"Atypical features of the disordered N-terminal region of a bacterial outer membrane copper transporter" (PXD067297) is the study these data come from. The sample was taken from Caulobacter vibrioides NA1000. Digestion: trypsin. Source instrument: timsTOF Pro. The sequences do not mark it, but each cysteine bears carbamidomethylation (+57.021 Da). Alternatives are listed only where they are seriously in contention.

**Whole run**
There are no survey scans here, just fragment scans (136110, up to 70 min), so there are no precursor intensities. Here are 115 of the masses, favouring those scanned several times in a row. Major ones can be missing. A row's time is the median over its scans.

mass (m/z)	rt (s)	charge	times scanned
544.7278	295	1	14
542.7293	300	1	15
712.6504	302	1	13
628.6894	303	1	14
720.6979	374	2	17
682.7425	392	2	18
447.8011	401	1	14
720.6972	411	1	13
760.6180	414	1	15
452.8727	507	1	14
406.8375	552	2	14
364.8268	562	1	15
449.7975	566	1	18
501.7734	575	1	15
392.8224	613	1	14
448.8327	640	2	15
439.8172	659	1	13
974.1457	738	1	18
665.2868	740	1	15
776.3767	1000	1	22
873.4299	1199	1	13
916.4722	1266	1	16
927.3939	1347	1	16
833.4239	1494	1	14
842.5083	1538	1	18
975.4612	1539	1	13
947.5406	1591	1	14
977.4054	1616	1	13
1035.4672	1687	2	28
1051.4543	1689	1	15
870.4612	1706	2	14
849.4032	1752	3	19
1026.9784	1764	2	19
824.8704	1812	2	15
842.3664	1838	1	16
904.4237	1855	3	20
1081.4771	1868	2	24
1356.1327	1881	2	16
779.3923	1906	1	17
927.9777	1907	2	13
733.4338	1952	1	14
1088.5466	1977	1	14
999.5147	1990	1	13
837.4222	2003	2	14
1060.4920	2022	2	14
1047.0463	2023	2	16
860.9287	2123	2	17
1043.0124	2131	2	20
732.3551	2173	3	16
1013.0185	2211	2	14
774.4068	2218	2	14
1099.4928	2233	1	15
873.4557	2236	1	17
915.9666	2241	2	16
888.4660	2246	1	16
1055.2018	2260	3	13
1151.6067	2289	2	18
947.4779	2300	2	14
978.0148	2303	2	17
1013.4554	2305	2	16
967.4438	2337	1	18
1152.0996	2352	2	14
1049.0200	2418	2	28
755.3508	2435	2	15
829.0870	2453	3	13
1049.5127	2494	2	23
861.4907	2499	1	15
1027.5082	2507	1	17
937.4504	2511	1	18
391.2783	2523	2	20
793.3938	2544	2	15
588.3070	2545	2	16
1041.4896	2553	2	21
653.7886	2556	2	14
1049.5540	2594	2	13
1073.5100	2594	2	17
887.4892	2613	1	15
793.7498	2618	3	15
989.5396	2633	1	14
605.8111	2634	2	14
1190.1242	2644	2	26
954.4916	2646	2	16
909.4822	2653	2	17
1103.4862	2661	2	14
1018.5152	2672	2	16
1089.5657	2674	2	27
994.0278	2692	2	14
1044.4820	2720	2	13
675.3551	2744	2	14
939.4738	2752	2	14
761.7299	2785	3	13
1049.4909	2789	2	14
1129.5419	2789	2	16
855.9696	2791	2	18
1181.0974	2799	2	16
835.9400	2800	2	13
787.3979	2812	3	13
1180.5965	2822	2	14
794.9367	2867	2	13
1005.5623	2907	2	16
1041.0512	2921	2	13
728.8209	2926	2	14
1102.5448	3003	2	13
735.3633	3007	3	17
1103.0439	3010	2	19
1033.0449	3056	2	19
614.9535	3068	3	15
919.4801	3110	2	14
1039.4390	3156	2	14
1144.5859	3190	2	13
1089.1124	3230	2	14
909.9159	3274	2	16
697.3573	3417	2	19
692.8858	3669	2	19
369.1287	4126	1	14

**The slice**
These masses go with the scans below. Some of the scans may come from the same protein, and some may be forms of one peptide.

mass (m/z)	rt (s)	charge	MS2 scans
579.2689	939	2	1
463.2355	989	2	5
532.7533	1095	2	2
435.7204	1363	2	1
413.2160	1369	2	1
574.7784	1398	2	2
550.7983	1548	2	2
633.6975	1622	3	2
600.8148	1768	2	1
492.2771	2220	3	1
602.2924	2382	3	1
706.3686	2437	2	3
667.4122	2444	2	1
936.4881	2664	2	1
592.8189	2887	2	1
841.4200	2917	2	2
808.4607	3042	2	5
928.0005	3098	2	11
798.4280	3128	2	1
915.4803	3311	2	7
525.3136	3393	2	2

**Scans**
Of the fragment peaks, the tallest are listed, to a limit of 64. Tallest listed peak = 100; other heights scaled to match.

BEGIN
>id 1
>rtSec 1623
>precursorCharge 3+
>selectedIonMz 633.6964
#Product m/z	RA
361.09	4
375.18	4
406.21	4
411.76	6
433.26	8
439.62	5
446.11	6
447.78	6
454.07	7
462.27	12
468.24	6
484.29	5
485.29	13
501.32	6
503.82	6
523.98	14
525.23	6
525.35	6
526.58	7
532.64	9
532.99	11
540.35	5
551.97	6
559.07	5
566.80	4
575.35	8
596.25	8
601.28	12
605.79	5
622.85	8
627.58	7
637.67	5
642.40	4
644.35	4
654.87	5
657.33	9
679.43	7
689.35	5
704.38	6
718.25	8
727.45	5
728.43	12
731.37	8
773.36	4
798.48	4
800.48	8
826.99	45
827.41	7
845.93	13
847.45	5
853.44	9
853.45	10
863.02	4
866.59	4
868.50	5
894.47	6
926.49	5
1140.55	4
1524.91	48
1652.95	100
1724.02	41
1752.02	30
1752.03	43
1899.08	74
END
Marked peaks: 375.18: y4; 644.35: y14^2+; 484.29: b4; 411.76: b7^2+ +KPL; 503.82: b9^2+ +AL; 727.45: b14^2+; 1524.91: b15 +A; 798.48: b16^2+ +A; 1652.95: b17 +G; 826.99: b17^2+; 1752.03: b18 +V; 1899.08: prec
Peptide call: VRVEKPLALAPHAAAAGVE - 0.90

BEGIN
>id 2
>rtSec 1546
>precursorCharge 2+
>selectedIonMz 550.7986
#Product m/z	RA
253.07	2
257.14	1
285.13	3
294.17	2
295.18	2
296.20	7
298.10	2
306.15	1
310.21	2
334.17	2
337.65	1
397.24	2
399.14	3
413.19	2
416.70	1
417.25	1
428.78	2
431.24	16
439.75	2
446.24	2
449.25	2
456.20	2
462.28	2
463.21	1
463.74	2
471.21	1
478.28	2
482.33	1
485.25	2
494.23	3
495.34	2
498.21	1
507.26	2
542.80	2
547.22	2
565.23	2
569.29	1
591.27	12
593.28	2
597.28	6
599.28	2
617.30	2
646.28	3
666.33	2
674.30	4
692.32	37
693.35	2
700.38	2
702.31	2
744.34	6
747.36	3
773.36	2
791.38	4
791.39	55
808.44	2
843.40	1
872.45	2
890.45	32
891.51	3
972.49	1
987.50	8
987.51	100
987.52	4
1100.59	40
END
Marked peaks: 431.24: y3 +HFK; 591.27: y4 +C; 692.32: y5 +T; 791.39: y6 +V; 890.45: y7 +V; 987.51: y8 +P; 310.21: b3 +LPV; 674.30: y5-H2O; 337.65: y5-H2O^2+; 872.45: y7-H2O; 1100.59: prec; 285.13: internal HF; 296.20: internal PVV; 298.10: internal CH; 397.24: internal PVVT; 399.14: internal TCH; 498.21: internal VTCH
Peptide call: LPVVTCHFK - 0.99

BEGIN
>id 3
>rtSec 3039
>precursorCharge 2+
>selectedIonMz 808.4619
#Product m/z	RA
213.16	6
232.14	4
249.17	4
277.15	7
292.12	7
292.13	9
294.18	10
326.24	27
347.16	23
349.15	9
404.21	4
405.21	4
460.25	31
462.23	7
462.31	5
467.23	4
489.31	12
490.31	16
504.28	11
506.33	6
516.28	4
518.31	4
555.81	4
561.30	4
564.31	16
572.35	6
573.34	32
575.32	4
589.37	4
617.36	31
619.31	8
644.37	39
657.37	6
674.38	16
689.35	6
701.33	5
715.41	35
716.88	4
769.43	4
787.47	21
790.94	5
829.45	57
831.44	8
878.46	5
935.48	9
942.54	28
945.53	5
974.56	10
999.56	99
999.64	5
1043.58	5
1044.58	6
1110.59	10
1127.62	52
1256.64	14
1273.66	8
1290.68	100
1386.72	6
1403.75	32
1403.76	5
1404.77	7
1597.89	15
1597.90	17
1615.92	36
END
Marked peaks: no assignments
Peptide call: no peptide assigned

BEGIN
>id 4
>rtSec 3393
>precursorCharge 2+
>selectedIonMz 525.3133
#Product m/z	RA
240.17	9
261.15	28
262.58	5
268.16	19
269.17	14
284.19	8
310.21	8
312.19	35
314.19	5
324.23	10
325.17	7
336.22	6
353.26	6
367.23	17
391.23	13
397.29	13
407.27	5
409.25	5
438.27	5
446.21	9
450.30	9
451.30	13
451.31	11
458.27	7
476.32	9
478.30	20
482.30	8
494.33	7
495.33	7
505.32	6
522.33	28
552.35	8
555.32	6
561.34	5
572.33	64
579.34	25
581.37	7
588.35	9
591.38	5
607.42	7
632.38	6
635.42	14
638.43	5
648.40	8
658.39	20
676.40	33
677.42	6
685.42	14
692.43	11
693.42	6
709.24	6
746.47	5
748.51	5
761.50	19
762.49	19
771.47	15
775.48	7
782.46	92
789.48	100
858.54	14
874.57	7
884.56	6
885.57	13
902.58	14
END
Marked peaks: 261.15: y2 +IE; 572.33: y5 +PTL; 685.42: y6 +L; 782.46: y7 +P; 478.30: b5; 676.40: b7 +PT; 789.48: b8 +L; 902.58: b9 +I; 658.39: b7-H2O; 771.47: b8-H2O; 884.56: b9-H2O; 240.17: a3; 450.30: a5; 648.40: a7; 761.50: a8; 874.57: a9; 312.19: internal LPT; 324.23: internal IPL; 409.25: internal PLPT; 522.33: internal PLPTL
Peptide call: GPIPLPTLIE - 0.99

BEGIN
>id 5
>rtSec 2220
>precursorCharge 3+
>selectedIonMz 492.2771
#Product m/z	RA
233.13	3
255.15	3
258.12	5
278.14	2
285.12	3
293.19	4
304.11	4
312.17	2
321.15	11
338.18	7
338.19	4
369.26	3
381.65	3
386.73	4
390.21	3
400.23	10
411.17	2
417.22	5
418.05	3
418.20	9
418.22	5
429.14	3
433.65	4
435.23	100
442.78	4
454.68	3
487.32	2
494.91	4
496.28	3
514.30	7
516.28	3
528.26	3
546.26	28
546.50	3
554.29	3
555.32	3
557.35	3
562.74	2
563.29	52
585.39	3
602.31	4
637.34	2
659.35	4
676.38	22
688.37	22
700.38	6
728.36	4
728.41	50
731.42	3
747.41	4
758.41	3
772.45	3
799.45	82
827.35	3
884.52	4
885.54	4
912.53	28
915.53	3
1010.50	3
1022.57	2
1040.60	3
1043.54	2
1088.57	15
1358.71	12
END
Marked peaks: 338.18: y2 +YR; 435.23: y3 +P; 563.29: y4 +Q; 676.38: y5 +L; 747.41: y6 +A; 688.37: y11^2+; 369.26: b3 +VLR; 728.41: b6 +PFD; 799.45: b7 +A; 400.23: b7^2+; 912.53: b8 +L; 1040.60: b9 +Q; 321.15: y2-NH3; 417.22: y3-H2O; 546.26: y4-NH3; 659.35: y5-NH3; 1358.71: y11-NH3; 1022.57: b9-H2O
Peptide call: VLRPFDALQPYR - 0.99

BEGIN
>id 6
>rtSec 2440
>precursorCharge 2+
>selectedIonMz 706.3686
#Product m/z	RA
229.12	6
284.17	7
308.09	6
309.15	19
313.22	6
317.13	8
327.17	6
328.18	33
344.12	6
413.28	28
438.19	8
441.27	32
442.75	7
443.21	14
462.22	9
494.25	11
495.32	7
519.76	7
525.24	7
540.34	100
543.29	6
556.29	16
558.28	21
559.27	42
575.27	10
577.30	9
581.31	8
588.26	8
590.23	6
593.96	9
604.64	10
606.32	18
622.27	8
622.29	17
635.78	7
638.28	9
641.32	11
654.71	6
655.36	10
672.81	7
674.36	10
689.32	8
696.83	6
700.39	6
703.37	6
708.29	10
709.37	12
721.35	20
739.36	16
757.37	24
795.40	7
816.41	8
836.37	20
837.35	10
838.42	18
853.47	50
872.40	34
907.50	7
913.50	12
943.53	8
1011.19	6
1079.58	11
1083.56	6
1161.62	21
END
Marked peaks: 462.22: y4; 559.27: y5 +P; 757.37: y7 +PT; 872.40: y8 +D; 328.18: b3 +VLD; 441.27: b4 +I; 540.34: b5 +V; 655.36: b6 +D; 853.47: b8 +PT; 739.36: y7-H2O; 1161.62: b11-H2O; 413.28: a4; 229.12: internal LD; 327.17: internal TPQ
Peptide call: VLDIVDPTPQTVD - 0.99

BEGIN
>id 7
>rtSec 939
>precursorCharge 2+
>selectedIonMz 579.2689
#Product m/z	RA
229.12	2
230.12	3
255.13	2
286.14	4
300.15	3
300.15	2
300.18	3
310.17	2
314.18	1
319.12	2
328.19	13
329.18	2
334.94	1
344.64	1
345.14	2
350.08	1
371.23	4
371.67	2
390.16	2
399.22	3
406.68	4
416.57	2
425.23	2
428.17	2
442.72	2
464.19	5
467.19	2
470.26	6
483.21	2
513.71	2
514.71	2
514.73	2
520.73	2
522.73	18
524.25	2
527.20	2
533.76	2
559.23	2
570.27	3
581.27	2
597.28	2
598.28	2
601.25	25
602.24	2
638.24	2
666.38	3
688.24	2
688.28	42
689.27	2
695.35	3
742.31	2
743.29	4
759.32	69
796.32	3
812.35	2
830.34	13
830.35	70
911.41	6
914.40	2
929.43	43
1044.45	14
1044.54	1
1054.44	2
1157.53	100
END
Marked peaks: 464.19: y3 +CER; 601.25: y4 +H; 688.28: y5 +S; 344.64: y5^2+; 759.32: y6 +A; 830.35: y7 +A; 929.43: y8 +V; 1044.45: y9 +D; 522.73: y9^2+; 229.12: b2 +LD; 328.19: b3 +V; 399.22: b4 +A; 470.26: b5 +A; 742.31: y6-NH3; 812.35: y7-H2O; 406.68: y7-H2O^2+; 911.41: y8-H2O; 310.17: b3-H2O; 483.21: b9-H2O^2+; 371.23: a4; 570.27: prec-H2O^2+; 1157.53: prec; 286.14: internal DVA
Peptide call: LDVAASHCER - 0.99

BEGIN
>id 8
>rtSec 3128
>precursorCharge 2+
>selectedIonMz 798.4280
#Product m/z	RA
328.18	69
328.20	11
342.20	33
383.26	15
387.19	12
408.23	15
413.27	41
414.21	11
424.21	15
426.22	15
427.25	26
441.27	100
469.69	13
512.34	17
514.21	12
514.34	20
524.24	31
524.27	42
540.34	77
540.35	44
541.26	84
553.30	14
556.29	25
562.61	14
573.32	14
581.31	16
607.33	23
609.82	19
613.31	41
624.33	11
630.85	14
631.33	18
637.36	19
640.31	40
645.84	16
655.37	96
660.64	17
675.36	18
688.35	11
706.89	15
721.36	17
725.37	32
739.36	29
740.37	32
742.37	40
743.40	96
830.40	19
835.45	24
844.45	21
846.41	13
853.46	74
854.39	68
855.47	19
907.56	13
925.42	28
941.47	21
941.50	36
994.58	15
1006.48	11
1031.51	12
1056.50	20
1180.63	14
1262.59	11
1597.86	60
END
Against scan 6, the neutral mass is about 184.12 Da heavier. The peaks in common include that scan's b3, b4, b5, b6 and b8. Moved by the same mass: that scan's y5 to 743.40 (y7 here), y7 to 941.50 (y9 here), y8 to 1056.50 (y10 here).
Marked peaks: 743.40: y7; 844.45: y8 +T; 941.50: y9 +P; 1056.50: y10 +D; 328.18: b3 +VLD; 441.27: b4 +I; 540.34: b5 +V; 655.37: b6 +D; 853.46: b8 +PT; 725.37: y7-H2O; 637.36: b6-H2O; 835.45: b8-H2O; 413.27: a4; 512.34: a5; 342.20: internal LDI; 387.19: internal TVDA; 541.26: internal PQTVD; 624.33: internal PTPQTV
Peptide call: VLDIVDPTPQTVDAL - 0.90

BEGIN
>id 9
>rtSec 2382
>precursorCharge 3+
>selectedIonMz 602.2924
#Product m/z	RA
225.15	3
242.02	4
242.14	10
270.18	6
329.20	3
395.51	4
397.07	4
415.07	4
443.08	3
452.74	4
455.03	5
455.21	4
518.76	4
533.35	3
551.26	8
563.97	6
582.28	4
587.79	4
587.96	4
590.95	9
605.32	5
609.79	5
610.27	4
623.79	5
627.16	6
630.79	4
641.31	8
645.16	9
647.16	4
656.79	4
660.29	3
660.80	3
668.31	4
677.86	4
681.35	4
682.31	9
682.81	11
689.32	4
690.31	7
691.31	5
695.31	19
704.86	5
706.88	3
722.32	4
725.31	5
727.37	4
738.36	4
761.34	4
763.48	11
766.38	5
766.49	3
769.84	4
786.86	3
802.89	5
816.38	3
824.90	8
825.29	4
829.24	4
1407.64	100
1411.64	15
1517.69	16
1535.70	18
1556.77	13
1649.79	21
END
Marked peaks: no assignments
Peptide call: not identified

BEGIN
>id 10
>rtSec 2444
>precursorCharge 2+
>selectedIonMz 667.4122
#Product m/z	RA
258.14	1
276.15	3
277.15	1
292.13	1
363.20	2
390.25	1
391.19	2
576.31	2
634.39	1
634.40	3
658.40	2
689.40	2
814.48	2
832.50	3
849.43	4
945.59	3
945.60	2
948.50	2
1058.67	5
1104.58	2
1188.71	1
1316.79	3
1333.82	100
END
Marked peaks: 276.15: y2 +EK; 634.40: b6; 832.50: b8 +PT; 945.59: b9 +L; 1058.67: b10 +I; 258.14: y2-H2O; 814.48: b8-H2O; 658.40: prec-H2O^2+; 1333.82: prec
Peptide call: RGPIPLPTLIEK - 0.90

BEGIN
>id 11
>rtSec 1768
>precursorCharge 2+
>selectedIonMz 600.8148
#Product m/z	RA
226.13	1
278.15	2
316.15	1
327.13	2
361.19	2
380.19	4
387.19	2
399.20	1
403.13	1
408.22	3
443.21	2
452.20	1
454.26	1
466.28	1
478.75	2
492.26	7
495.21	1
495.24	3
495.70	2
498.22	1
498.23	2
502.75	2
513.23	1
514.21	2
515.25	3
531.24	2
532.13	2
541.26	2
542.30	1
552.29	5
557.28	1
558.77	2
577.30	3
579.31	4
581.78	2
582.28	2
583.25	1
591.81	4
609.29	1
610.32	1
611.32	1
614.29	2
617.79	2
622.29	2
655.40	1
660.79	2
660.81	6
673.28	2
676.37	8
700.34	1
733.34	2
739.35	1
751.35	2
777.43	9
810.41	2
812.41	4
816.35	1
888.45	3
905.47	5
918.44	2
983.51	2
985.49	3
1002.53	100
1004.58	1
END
Marked peaks: 278.15: y2 +MK; 577.30: y5 +DAL; 676.37: y6 +V; 777.43: y7 +T; 905.47: y8 +Q; 1002.53: y9 +P; 552.29: y10^2+ +T; 739.35: b7; 810.41: b8 +A; 888.45: y8-NH3; 985.49: y9-NH3; 591.81: prec-H2O^2+; 316.15: internal TVD; 541.26: internal PQTVD
Peptide call: PTPQTVDALMK - 0.99

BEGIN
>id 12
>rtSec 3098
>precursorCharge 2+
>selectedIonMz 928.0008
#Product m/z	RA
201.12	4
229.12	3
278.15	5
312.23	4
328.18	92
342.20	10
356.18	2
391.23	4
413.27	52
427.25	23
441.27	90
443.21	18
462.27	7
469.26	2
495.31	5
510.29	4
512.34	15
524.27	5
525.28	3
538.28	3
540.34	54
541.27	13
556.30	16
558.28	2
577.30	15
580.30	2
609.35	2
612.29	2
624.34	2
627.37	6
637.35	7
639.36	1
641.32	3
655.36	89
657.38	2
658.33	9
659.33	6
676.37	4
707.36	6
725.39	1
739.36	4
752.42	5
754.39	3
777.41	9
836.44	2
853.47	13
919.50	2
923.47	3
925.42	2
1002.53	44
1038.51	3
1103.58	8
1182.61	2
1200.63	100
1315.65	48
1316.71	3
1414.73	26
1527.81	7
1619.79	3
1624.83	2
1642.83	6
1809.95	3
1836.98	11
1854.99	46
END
Compared with scan 8, the neutral mass is about 259.15 Da heavier. The peaks in common include that scan's b3, b4, b5, b6 and b8. Shifted by that mass: that scan's y7 to 1002.53 (y9 here), y8 to 1103.58 (y10 here), y9 to 1200.63 (y11 here), y10 to 1315.65 (y12 here).
Marked peaks: 278.15: y2 +MK; 391.23: y3 +L; 462.27: y4 +A; 577.30: y5 +D; 676.37: y6 +V; 777.41: y7 +T; 1002.53: y9 +PQ; 1103.58: y10 +T; 1200.63: y11 +P; 1315.65: y12 +D; 658.33: y12^2+; 1414.73: y13 +V; 1527.81: y14 +I; 1642.83: y15 +D; 328.18: b3 +VLD; 441.27: b4 +I; 540.34: b5 +V; 655.36: b6 +D; 752.42: b7 +P; 853.47: b8 +T; 1182.61: y11-H2O; 1624.83: y15-H2O; 637.35: b6-H2O; 413.27: a4; 512.34: a5; 627.37: a6; 1854.99: prec; 201.12: internal TV; 229.12: internal LD; 342.20: internal LDI; 443.21: internal DIVD; 612.29: internal PQTVDA; 624.34: internal PTPQTV
Peptide call: VLDIVDPTPQTVDALMK - 0.99

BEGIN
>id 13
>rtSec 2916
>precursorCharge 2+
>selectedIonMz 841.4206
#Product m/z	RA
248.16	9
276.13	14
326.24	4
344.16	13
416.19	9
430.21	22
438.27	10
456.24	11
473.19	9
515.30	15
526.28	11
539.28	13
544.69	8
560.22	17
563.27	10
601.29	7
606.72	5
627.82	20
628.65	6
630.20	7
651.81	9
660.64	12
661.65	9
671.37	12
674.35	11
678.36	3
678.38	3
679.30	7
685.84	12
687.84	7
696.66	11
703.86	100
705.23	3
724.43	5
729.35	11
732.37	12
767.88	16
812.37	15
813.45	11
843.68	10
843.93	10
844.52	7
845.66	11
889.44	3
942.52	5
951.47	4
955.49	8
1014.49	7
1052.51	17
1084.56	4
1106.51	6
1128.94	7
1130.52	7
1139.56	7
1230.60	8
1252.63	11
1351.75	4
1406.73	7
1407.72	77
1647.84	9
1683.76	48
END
Marked peaks: 678.38: y5; 951.47: y8 +SAD; 1052.51: y9 +T; 1139.56: y10 +S; 1252.63: y11 +L; 1406.73: y13 +PG; 703.86: y13^2+; 767.88: y14^2+ +Q; 276.13: b2 +FQ; 430.21: b4 +PG; 889.44: b9; 456.24: internal PGLST
Peptide call: FQPGLSTSADWVFAR - 0.99

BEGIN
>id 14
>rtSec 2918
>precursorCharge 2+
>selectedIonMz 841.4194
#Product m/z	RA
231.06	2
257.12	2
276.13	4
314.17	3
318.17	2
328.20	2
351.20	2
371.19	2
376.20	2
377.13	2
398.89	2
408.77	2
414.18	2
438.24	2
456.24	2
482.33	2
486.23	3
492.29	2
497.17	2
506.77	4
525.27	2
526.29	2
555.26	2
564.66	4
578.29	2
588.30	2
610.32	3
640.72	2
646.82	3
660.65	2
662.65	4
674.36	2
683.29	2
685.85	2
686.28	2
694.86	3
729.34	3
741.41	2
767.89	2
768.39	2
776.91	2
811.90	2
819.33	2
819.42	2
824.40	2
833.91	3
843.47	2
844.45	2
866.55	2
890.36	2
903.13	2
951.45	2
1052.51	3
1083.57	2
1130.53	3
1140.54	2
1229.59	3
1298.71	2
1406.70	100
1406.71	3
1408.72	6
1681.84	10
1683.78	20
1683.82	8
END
Same neutral mass and time as scan 13, whose b2, y8, y9, y13 and y14^2+ are here too. So this is probably the same peptide, though this scan can't settle it alone.
Marked peaks: no assignments
Peptide call: no reliable match

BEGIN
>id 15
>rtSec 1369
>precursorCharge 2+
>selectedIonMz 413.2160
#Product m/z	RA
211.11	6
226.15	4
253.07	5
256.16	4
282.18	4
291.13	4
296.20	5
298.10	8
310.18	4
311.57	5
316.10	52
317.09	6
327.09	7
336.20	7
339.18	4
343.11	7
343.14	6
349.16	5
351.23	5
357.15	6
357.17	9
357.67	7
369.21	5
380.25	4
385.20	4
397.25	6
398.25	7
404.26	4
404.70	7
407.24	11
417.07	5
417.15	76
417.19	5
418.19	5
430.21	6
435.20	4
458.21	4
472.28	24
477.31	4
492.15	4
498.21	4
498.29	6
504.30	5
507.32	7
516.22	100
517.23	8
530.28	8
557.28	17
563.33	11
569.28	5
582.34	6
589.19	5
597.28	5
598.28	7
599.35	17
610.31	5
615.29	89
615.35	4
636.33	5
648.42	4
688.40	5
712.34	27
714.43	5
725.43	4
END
Against scan 2, the neutral mass is about 275.17 Da lighter. Moved by the same mass: scan 2's y4 to 316.10 (y2 here), y5 to 417.15 (y3 here), y6 to 516.22 (y4 here), y7 to 615.29 (y5 here), y8 to 712.34 (y6 here).
Marked peaks: 316.10: y2 +CH; 417.15: y3 +T; 516.22: y4 +V; 615.29: y5 +V; 712.34: y6 +P; 298.10: y2-H2O; 498.21: y4-H2O; 597.28: y5-H2O; 404.70: prec-NH3^2+; 296.20: internal PVV
Peptide call: LPVVTCH - 0.99

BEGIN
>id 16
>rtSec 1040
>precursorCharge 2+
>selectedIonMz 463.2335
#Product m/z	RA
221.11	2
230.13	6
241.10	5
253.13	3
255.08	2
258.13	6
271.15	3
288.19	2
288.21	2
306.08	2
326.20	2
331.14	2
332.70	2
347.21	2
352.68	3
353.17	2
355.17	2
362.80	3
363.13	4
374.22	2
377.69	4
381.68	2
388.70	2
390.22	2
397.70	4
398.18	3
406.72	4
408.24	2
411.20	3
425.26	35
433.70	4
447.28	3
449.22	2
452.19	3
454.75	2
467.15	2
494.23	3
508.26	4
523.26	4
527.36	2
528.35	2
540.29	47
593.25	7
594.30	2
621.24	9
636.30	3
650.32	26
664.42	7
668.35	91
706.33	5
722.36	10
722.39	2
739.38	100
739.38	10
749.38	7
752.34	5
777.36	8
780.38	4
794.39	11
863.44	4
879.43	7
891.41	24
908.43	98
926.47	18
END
Marked peaks: 425.26: y3 +HLR; 540.29: y4 +D; 668.35: y5 +Q; 739.38: y6 +A; 258.13: b2 +WA; 408.24: y3-NH3; 523.26: y4-NH3; 722.36: y6-NH3; 621.24: b5-NH3; 230.13: a2; 452.19: internal AQDH; 494.23: internal QDHL
Peptide call: WAQDHLR - 0.95

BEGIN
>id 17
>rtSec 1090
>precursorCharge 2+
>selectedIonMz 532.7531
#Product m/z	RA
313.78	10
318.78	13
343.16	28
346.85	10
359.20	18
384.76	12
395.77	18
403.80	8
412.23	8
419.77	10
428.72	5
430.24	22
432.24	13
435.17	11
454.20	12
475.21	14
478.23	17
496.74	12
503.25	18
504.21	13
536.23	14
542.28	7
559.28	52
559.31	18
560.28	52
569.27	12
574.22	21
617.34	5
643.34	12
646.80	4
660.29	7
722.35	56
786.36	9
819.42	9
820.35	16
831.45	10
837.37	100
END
Marked peaks: no assignments
Peptide call: no confident match

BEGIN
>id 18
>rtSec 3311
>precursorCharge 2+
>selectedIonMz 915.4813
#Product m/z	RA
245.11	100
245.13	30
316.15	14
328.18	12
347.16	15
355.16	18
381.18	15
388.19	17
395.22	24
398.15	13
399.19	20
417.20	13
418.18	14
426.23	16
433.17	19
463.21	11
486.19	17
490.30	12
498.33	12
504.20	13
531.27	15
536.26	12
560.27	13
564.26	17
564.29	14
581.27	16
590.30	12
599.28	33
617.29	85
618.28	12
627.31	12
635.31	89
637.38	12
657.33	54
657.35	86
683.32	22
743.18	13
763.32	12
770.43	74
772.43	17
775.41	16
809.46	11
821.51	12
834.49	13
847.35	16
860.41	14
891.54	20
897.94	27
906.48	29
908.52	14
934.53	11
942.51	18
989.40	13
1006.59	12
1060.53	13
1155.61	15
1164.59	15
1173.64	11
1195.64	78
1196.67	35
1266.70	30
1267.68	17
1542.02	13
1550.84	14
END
Marked peaks: 245.11: y2 +PE; 657.35: y6; 770.43: y7 +L; 1195.64: y11; 1266.70: y12 +A; 316.15: b3 +SLD; 463.21: b4 +F; 564.26: b5 +T; 635.31: b6 +A; 860.41: b8 +PQ; 1060.53: b10 +TV; 617.29: b6-H2O; 1155.61: b11-H2O; 536.26: a5; 906.48: prec-H2O^2+; 426.23: internal PQTV
Peptide call: SLDFTAPQTVLPLTTPE - 0.99

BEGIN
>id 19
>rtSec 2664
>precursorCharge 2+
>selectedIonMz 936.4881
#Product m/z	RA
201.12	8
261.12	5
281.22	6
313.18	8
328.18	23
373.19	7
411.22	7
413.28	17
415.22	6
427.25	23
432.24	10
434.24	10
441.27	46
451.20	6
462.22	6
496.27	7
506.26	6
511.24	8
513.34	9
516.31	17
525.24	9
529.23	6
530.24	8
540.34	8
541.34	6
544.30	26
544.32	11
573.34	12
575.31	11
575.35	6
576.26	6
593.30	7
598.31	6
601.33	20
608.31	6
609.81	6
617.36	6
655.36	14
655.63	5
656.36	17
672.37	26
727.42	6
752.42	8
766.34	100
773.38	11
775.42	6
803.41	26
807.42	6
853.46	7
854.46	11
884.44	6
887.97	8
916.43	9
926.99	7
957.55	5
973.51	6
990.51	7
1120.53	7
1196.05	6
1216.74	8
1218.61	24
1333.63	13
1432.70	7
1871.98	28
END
Marked peaks: no assignments
Peptide call: no peptide assigned

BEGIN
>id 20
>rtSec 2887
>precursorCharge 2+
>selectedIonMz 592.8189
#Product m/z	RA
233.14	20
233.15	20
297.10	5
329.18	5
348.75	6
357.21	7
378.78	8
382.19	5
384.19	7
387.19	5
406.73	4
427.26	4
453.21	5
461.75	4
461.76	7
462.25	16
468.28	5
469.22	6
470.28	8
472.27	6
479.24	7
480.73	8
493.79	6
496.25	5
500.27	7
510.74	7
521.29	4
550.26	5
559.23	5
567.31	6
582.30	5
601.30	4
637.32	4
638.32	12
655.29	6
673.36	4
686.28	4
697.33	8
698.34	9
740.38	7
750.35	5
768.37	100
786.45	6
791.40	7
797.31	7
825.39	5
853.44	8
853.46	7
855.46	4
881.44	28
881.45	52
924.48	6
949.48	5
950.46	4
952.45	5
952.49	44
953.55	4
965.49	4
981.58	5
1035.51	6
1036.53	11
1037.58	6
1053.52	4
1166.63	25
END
Marked peaks: 233.15: y2 +TL; 382.19: b3 +LMH; 582.30: b5 +IS; 697.33: b6 +D; 768.37: b7 +A; 881.45: b8 +L; 952.49: b9 +A; 461.75: y9-H2O^2+; 750.35: b7-H2O; 1035.51: b10-H2O; 740.38: a7; 853.46: a8; 357.21: internal ALAT; 387.19: internal ISDA; 453.21: internal HISD; 469.22: internal MHIS
Peptide call: LMHISDALATL - 0.99

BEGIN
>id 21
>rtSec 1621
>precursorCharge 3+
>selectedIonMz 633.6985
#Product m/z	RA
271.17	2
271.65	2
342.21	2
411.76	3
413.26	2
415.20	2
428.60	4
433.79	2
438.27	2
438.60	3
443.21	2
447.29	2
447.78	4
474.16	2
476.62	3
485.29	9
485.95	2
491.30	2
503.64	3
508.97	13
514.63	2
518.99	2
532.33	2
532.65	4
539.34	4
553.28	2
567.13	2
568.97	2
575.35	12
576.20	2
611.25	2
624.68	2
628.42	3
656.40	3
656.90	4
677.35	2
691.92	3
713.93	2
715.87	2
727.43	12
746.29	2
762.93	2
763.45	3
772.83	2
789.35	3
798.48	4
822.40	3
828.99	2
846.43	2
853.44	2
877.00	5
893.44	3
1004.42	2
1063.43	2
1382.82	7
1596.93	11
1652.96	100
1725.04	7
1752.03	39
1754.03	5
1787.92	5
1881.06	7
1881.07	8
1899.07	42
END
Same precursor as scan 1 and at about the same time. The peaks in common include that scan's b7^2+, b14^2+, b16^2+, b17 and b18.
Marked peaks: 822.40: y9; 893.44: y10 +A; 411.76: b7^2+; 447.29: b8^2+ +A; 539.34: b10^2+ +LA; 656.40: b12^2+ +PH; 1382.82: b13 +A; 691.92: b13^2+; 727.43: b14^2+ +A; 798.48: b16^2+ +AA; 1652.96: b17 +G; 1752.03: b18 +V; 438.27: b8-H2O^2+; 1899.07: prec; 656.90: b12^2+ isotope
Peptide call: VRVEKPLALAPHAAAAGVE - 0.99

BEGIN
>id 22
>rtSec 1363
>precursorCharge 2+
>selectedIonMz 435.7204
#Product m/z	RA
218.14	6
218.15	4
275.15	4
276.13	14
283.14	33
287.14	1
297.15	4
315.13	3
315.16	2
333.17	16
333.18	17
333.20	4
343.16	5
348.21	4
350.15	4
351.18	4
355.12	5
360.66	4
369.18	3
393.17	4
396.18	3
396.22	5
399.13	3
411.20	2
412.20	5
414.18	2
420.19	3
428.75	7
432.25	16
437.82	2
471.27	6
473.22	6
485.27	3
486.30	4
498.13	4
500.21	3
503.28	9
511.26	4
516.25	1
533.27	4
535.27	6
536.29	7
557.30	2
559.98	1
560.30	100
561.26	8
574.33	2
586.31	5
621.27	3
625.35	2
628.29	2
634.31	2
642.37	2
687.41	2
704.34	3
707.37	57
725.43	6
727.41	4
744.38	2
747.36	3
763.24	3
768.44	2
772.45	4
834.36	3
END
Marked peaks: 218.15: y2 +AK; 333.18: y3 +D; 432.25: y4 +V; 503.28: y5 +A; 560.30: y6 +G; 707.37: y7 +F; 315.16: y3-H2O; 485.27: y5-H2O; 350.15: b3-H2O; 283.14: a2; 276.13: internal FGA; 343.16: internal GAVD
Peptide call: YFGAVDAK - 0.99

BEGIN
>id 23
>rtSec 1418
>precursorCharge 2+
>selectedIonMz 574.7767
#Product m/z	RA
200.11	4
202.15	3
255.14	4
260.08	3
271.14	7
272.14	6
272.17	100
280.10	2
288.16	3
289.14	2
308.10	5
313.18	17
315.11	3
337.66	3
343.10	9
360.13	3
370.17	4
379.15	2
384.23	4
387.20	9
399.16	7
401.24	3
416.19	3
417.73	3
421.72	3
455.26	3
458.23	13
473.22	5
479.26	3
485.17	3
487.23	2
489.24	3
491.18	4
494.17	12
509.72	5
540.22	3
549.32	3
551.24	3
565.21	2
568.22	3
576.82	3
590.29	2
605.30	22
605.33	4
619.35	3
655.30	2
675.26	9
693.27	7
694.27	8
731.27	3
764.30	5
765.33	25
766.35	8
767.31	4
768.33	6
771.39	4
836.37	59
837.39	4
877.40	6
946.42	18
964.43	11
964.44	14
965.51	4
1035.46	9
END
Marked peaks: 272.17: y2 +PR; 387.20: y3 +D; 458.23: y4 +A; 605.30: y5 +F; 765.33: y6 +C; 836.37: y7 +A; 964.43: y8 +Q; 1035.46: y9 +A; 313.18: b3 +LAQ; 384.23: b4 +A; 877.40: b8; 370.17: y3-NH3; 946.42: y8-H2O; 509.72: y9-NH3^2+; 271.14: internal AQA; 308.10: internal CF; 494.17: internal CFAD
Peptide call: LAQACFADPR - 0.99

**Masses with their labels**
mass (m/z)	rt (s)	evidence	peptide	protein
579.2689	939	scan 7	LDVAASHCER	7,8-dihydroneopterin aldolase (A0A0H3C4M3)
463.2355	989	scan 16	WAQDHLR	CCNA_03496
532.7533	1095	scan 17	not assigned	-
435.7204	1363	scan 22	YFGAVDAK	CCNA_03496
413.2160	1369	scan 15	LPVVTCH	CCNA_03496
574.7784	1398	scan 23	LAQACFADPR	7,8-dihydroneopterin aldolase (A0A0H3C4M3)
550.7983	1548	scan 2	LPVVTCHFK	CCNA_03496
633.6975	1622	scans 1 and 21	VRVEKPLALAPHAAAAGVE	7,8-dihydroneopterin aldolase (A0A0H3C4M3)
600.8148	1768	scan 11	PTPQTVDALMK	rpsJ
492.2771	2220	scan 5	VLRPFDALQPYR	CCNA_03496
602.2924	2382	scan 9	not assigned	-
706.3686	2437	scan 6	VLDIVDPTPQTVD	rpsJ
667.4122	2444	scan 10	RGPIPLPTLIEK	rpsJ
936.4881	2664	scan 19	not assigned	-
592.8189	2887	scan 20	LMHISDALATL	CCNA_03496
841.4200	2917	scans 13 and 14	FQPGLSTSADWVFAR	CCNA_03496
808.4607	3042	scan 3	not assigned	-
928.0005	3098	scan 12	VLDIVDPTPQTVDALMK	rpsJ
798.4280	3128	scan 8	VLDIVDPTPQTVDAL	rpsJ
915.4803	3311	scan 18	SLDFTAPQTVLPLTTPE	CCNA_03496
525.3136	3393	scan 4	GPIPLPTLIE	rpsJ

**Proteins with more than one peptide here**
- Scans 1, 7, 21 and 23: 3 peptides of 7,8-dihydroneopterin aldolase (CCNA_00421, A0A0H3C4M3). These scans cover residues 53-62, 95-104 and 110-128 of its 134 residues.
- Scans 2, 5, 13, 15, 16, 18, 20 and 22: 8 peptides of UPF0246 protein CCNA_03496 (CCNA_03496, B8H5B6). These scans cover residues 10-26, 49-59, 101-107, 115-126, 173-180, 184-192 and 238-252 of its 255 residues.
- Scans 4, 6, 8, 10, 11 and 12: 6 peptides of Small ribosomal subunit protein uS10 (rpsJ, B8H4D3). These scans cover residues 37-48 and 73-89 of its 102 residues.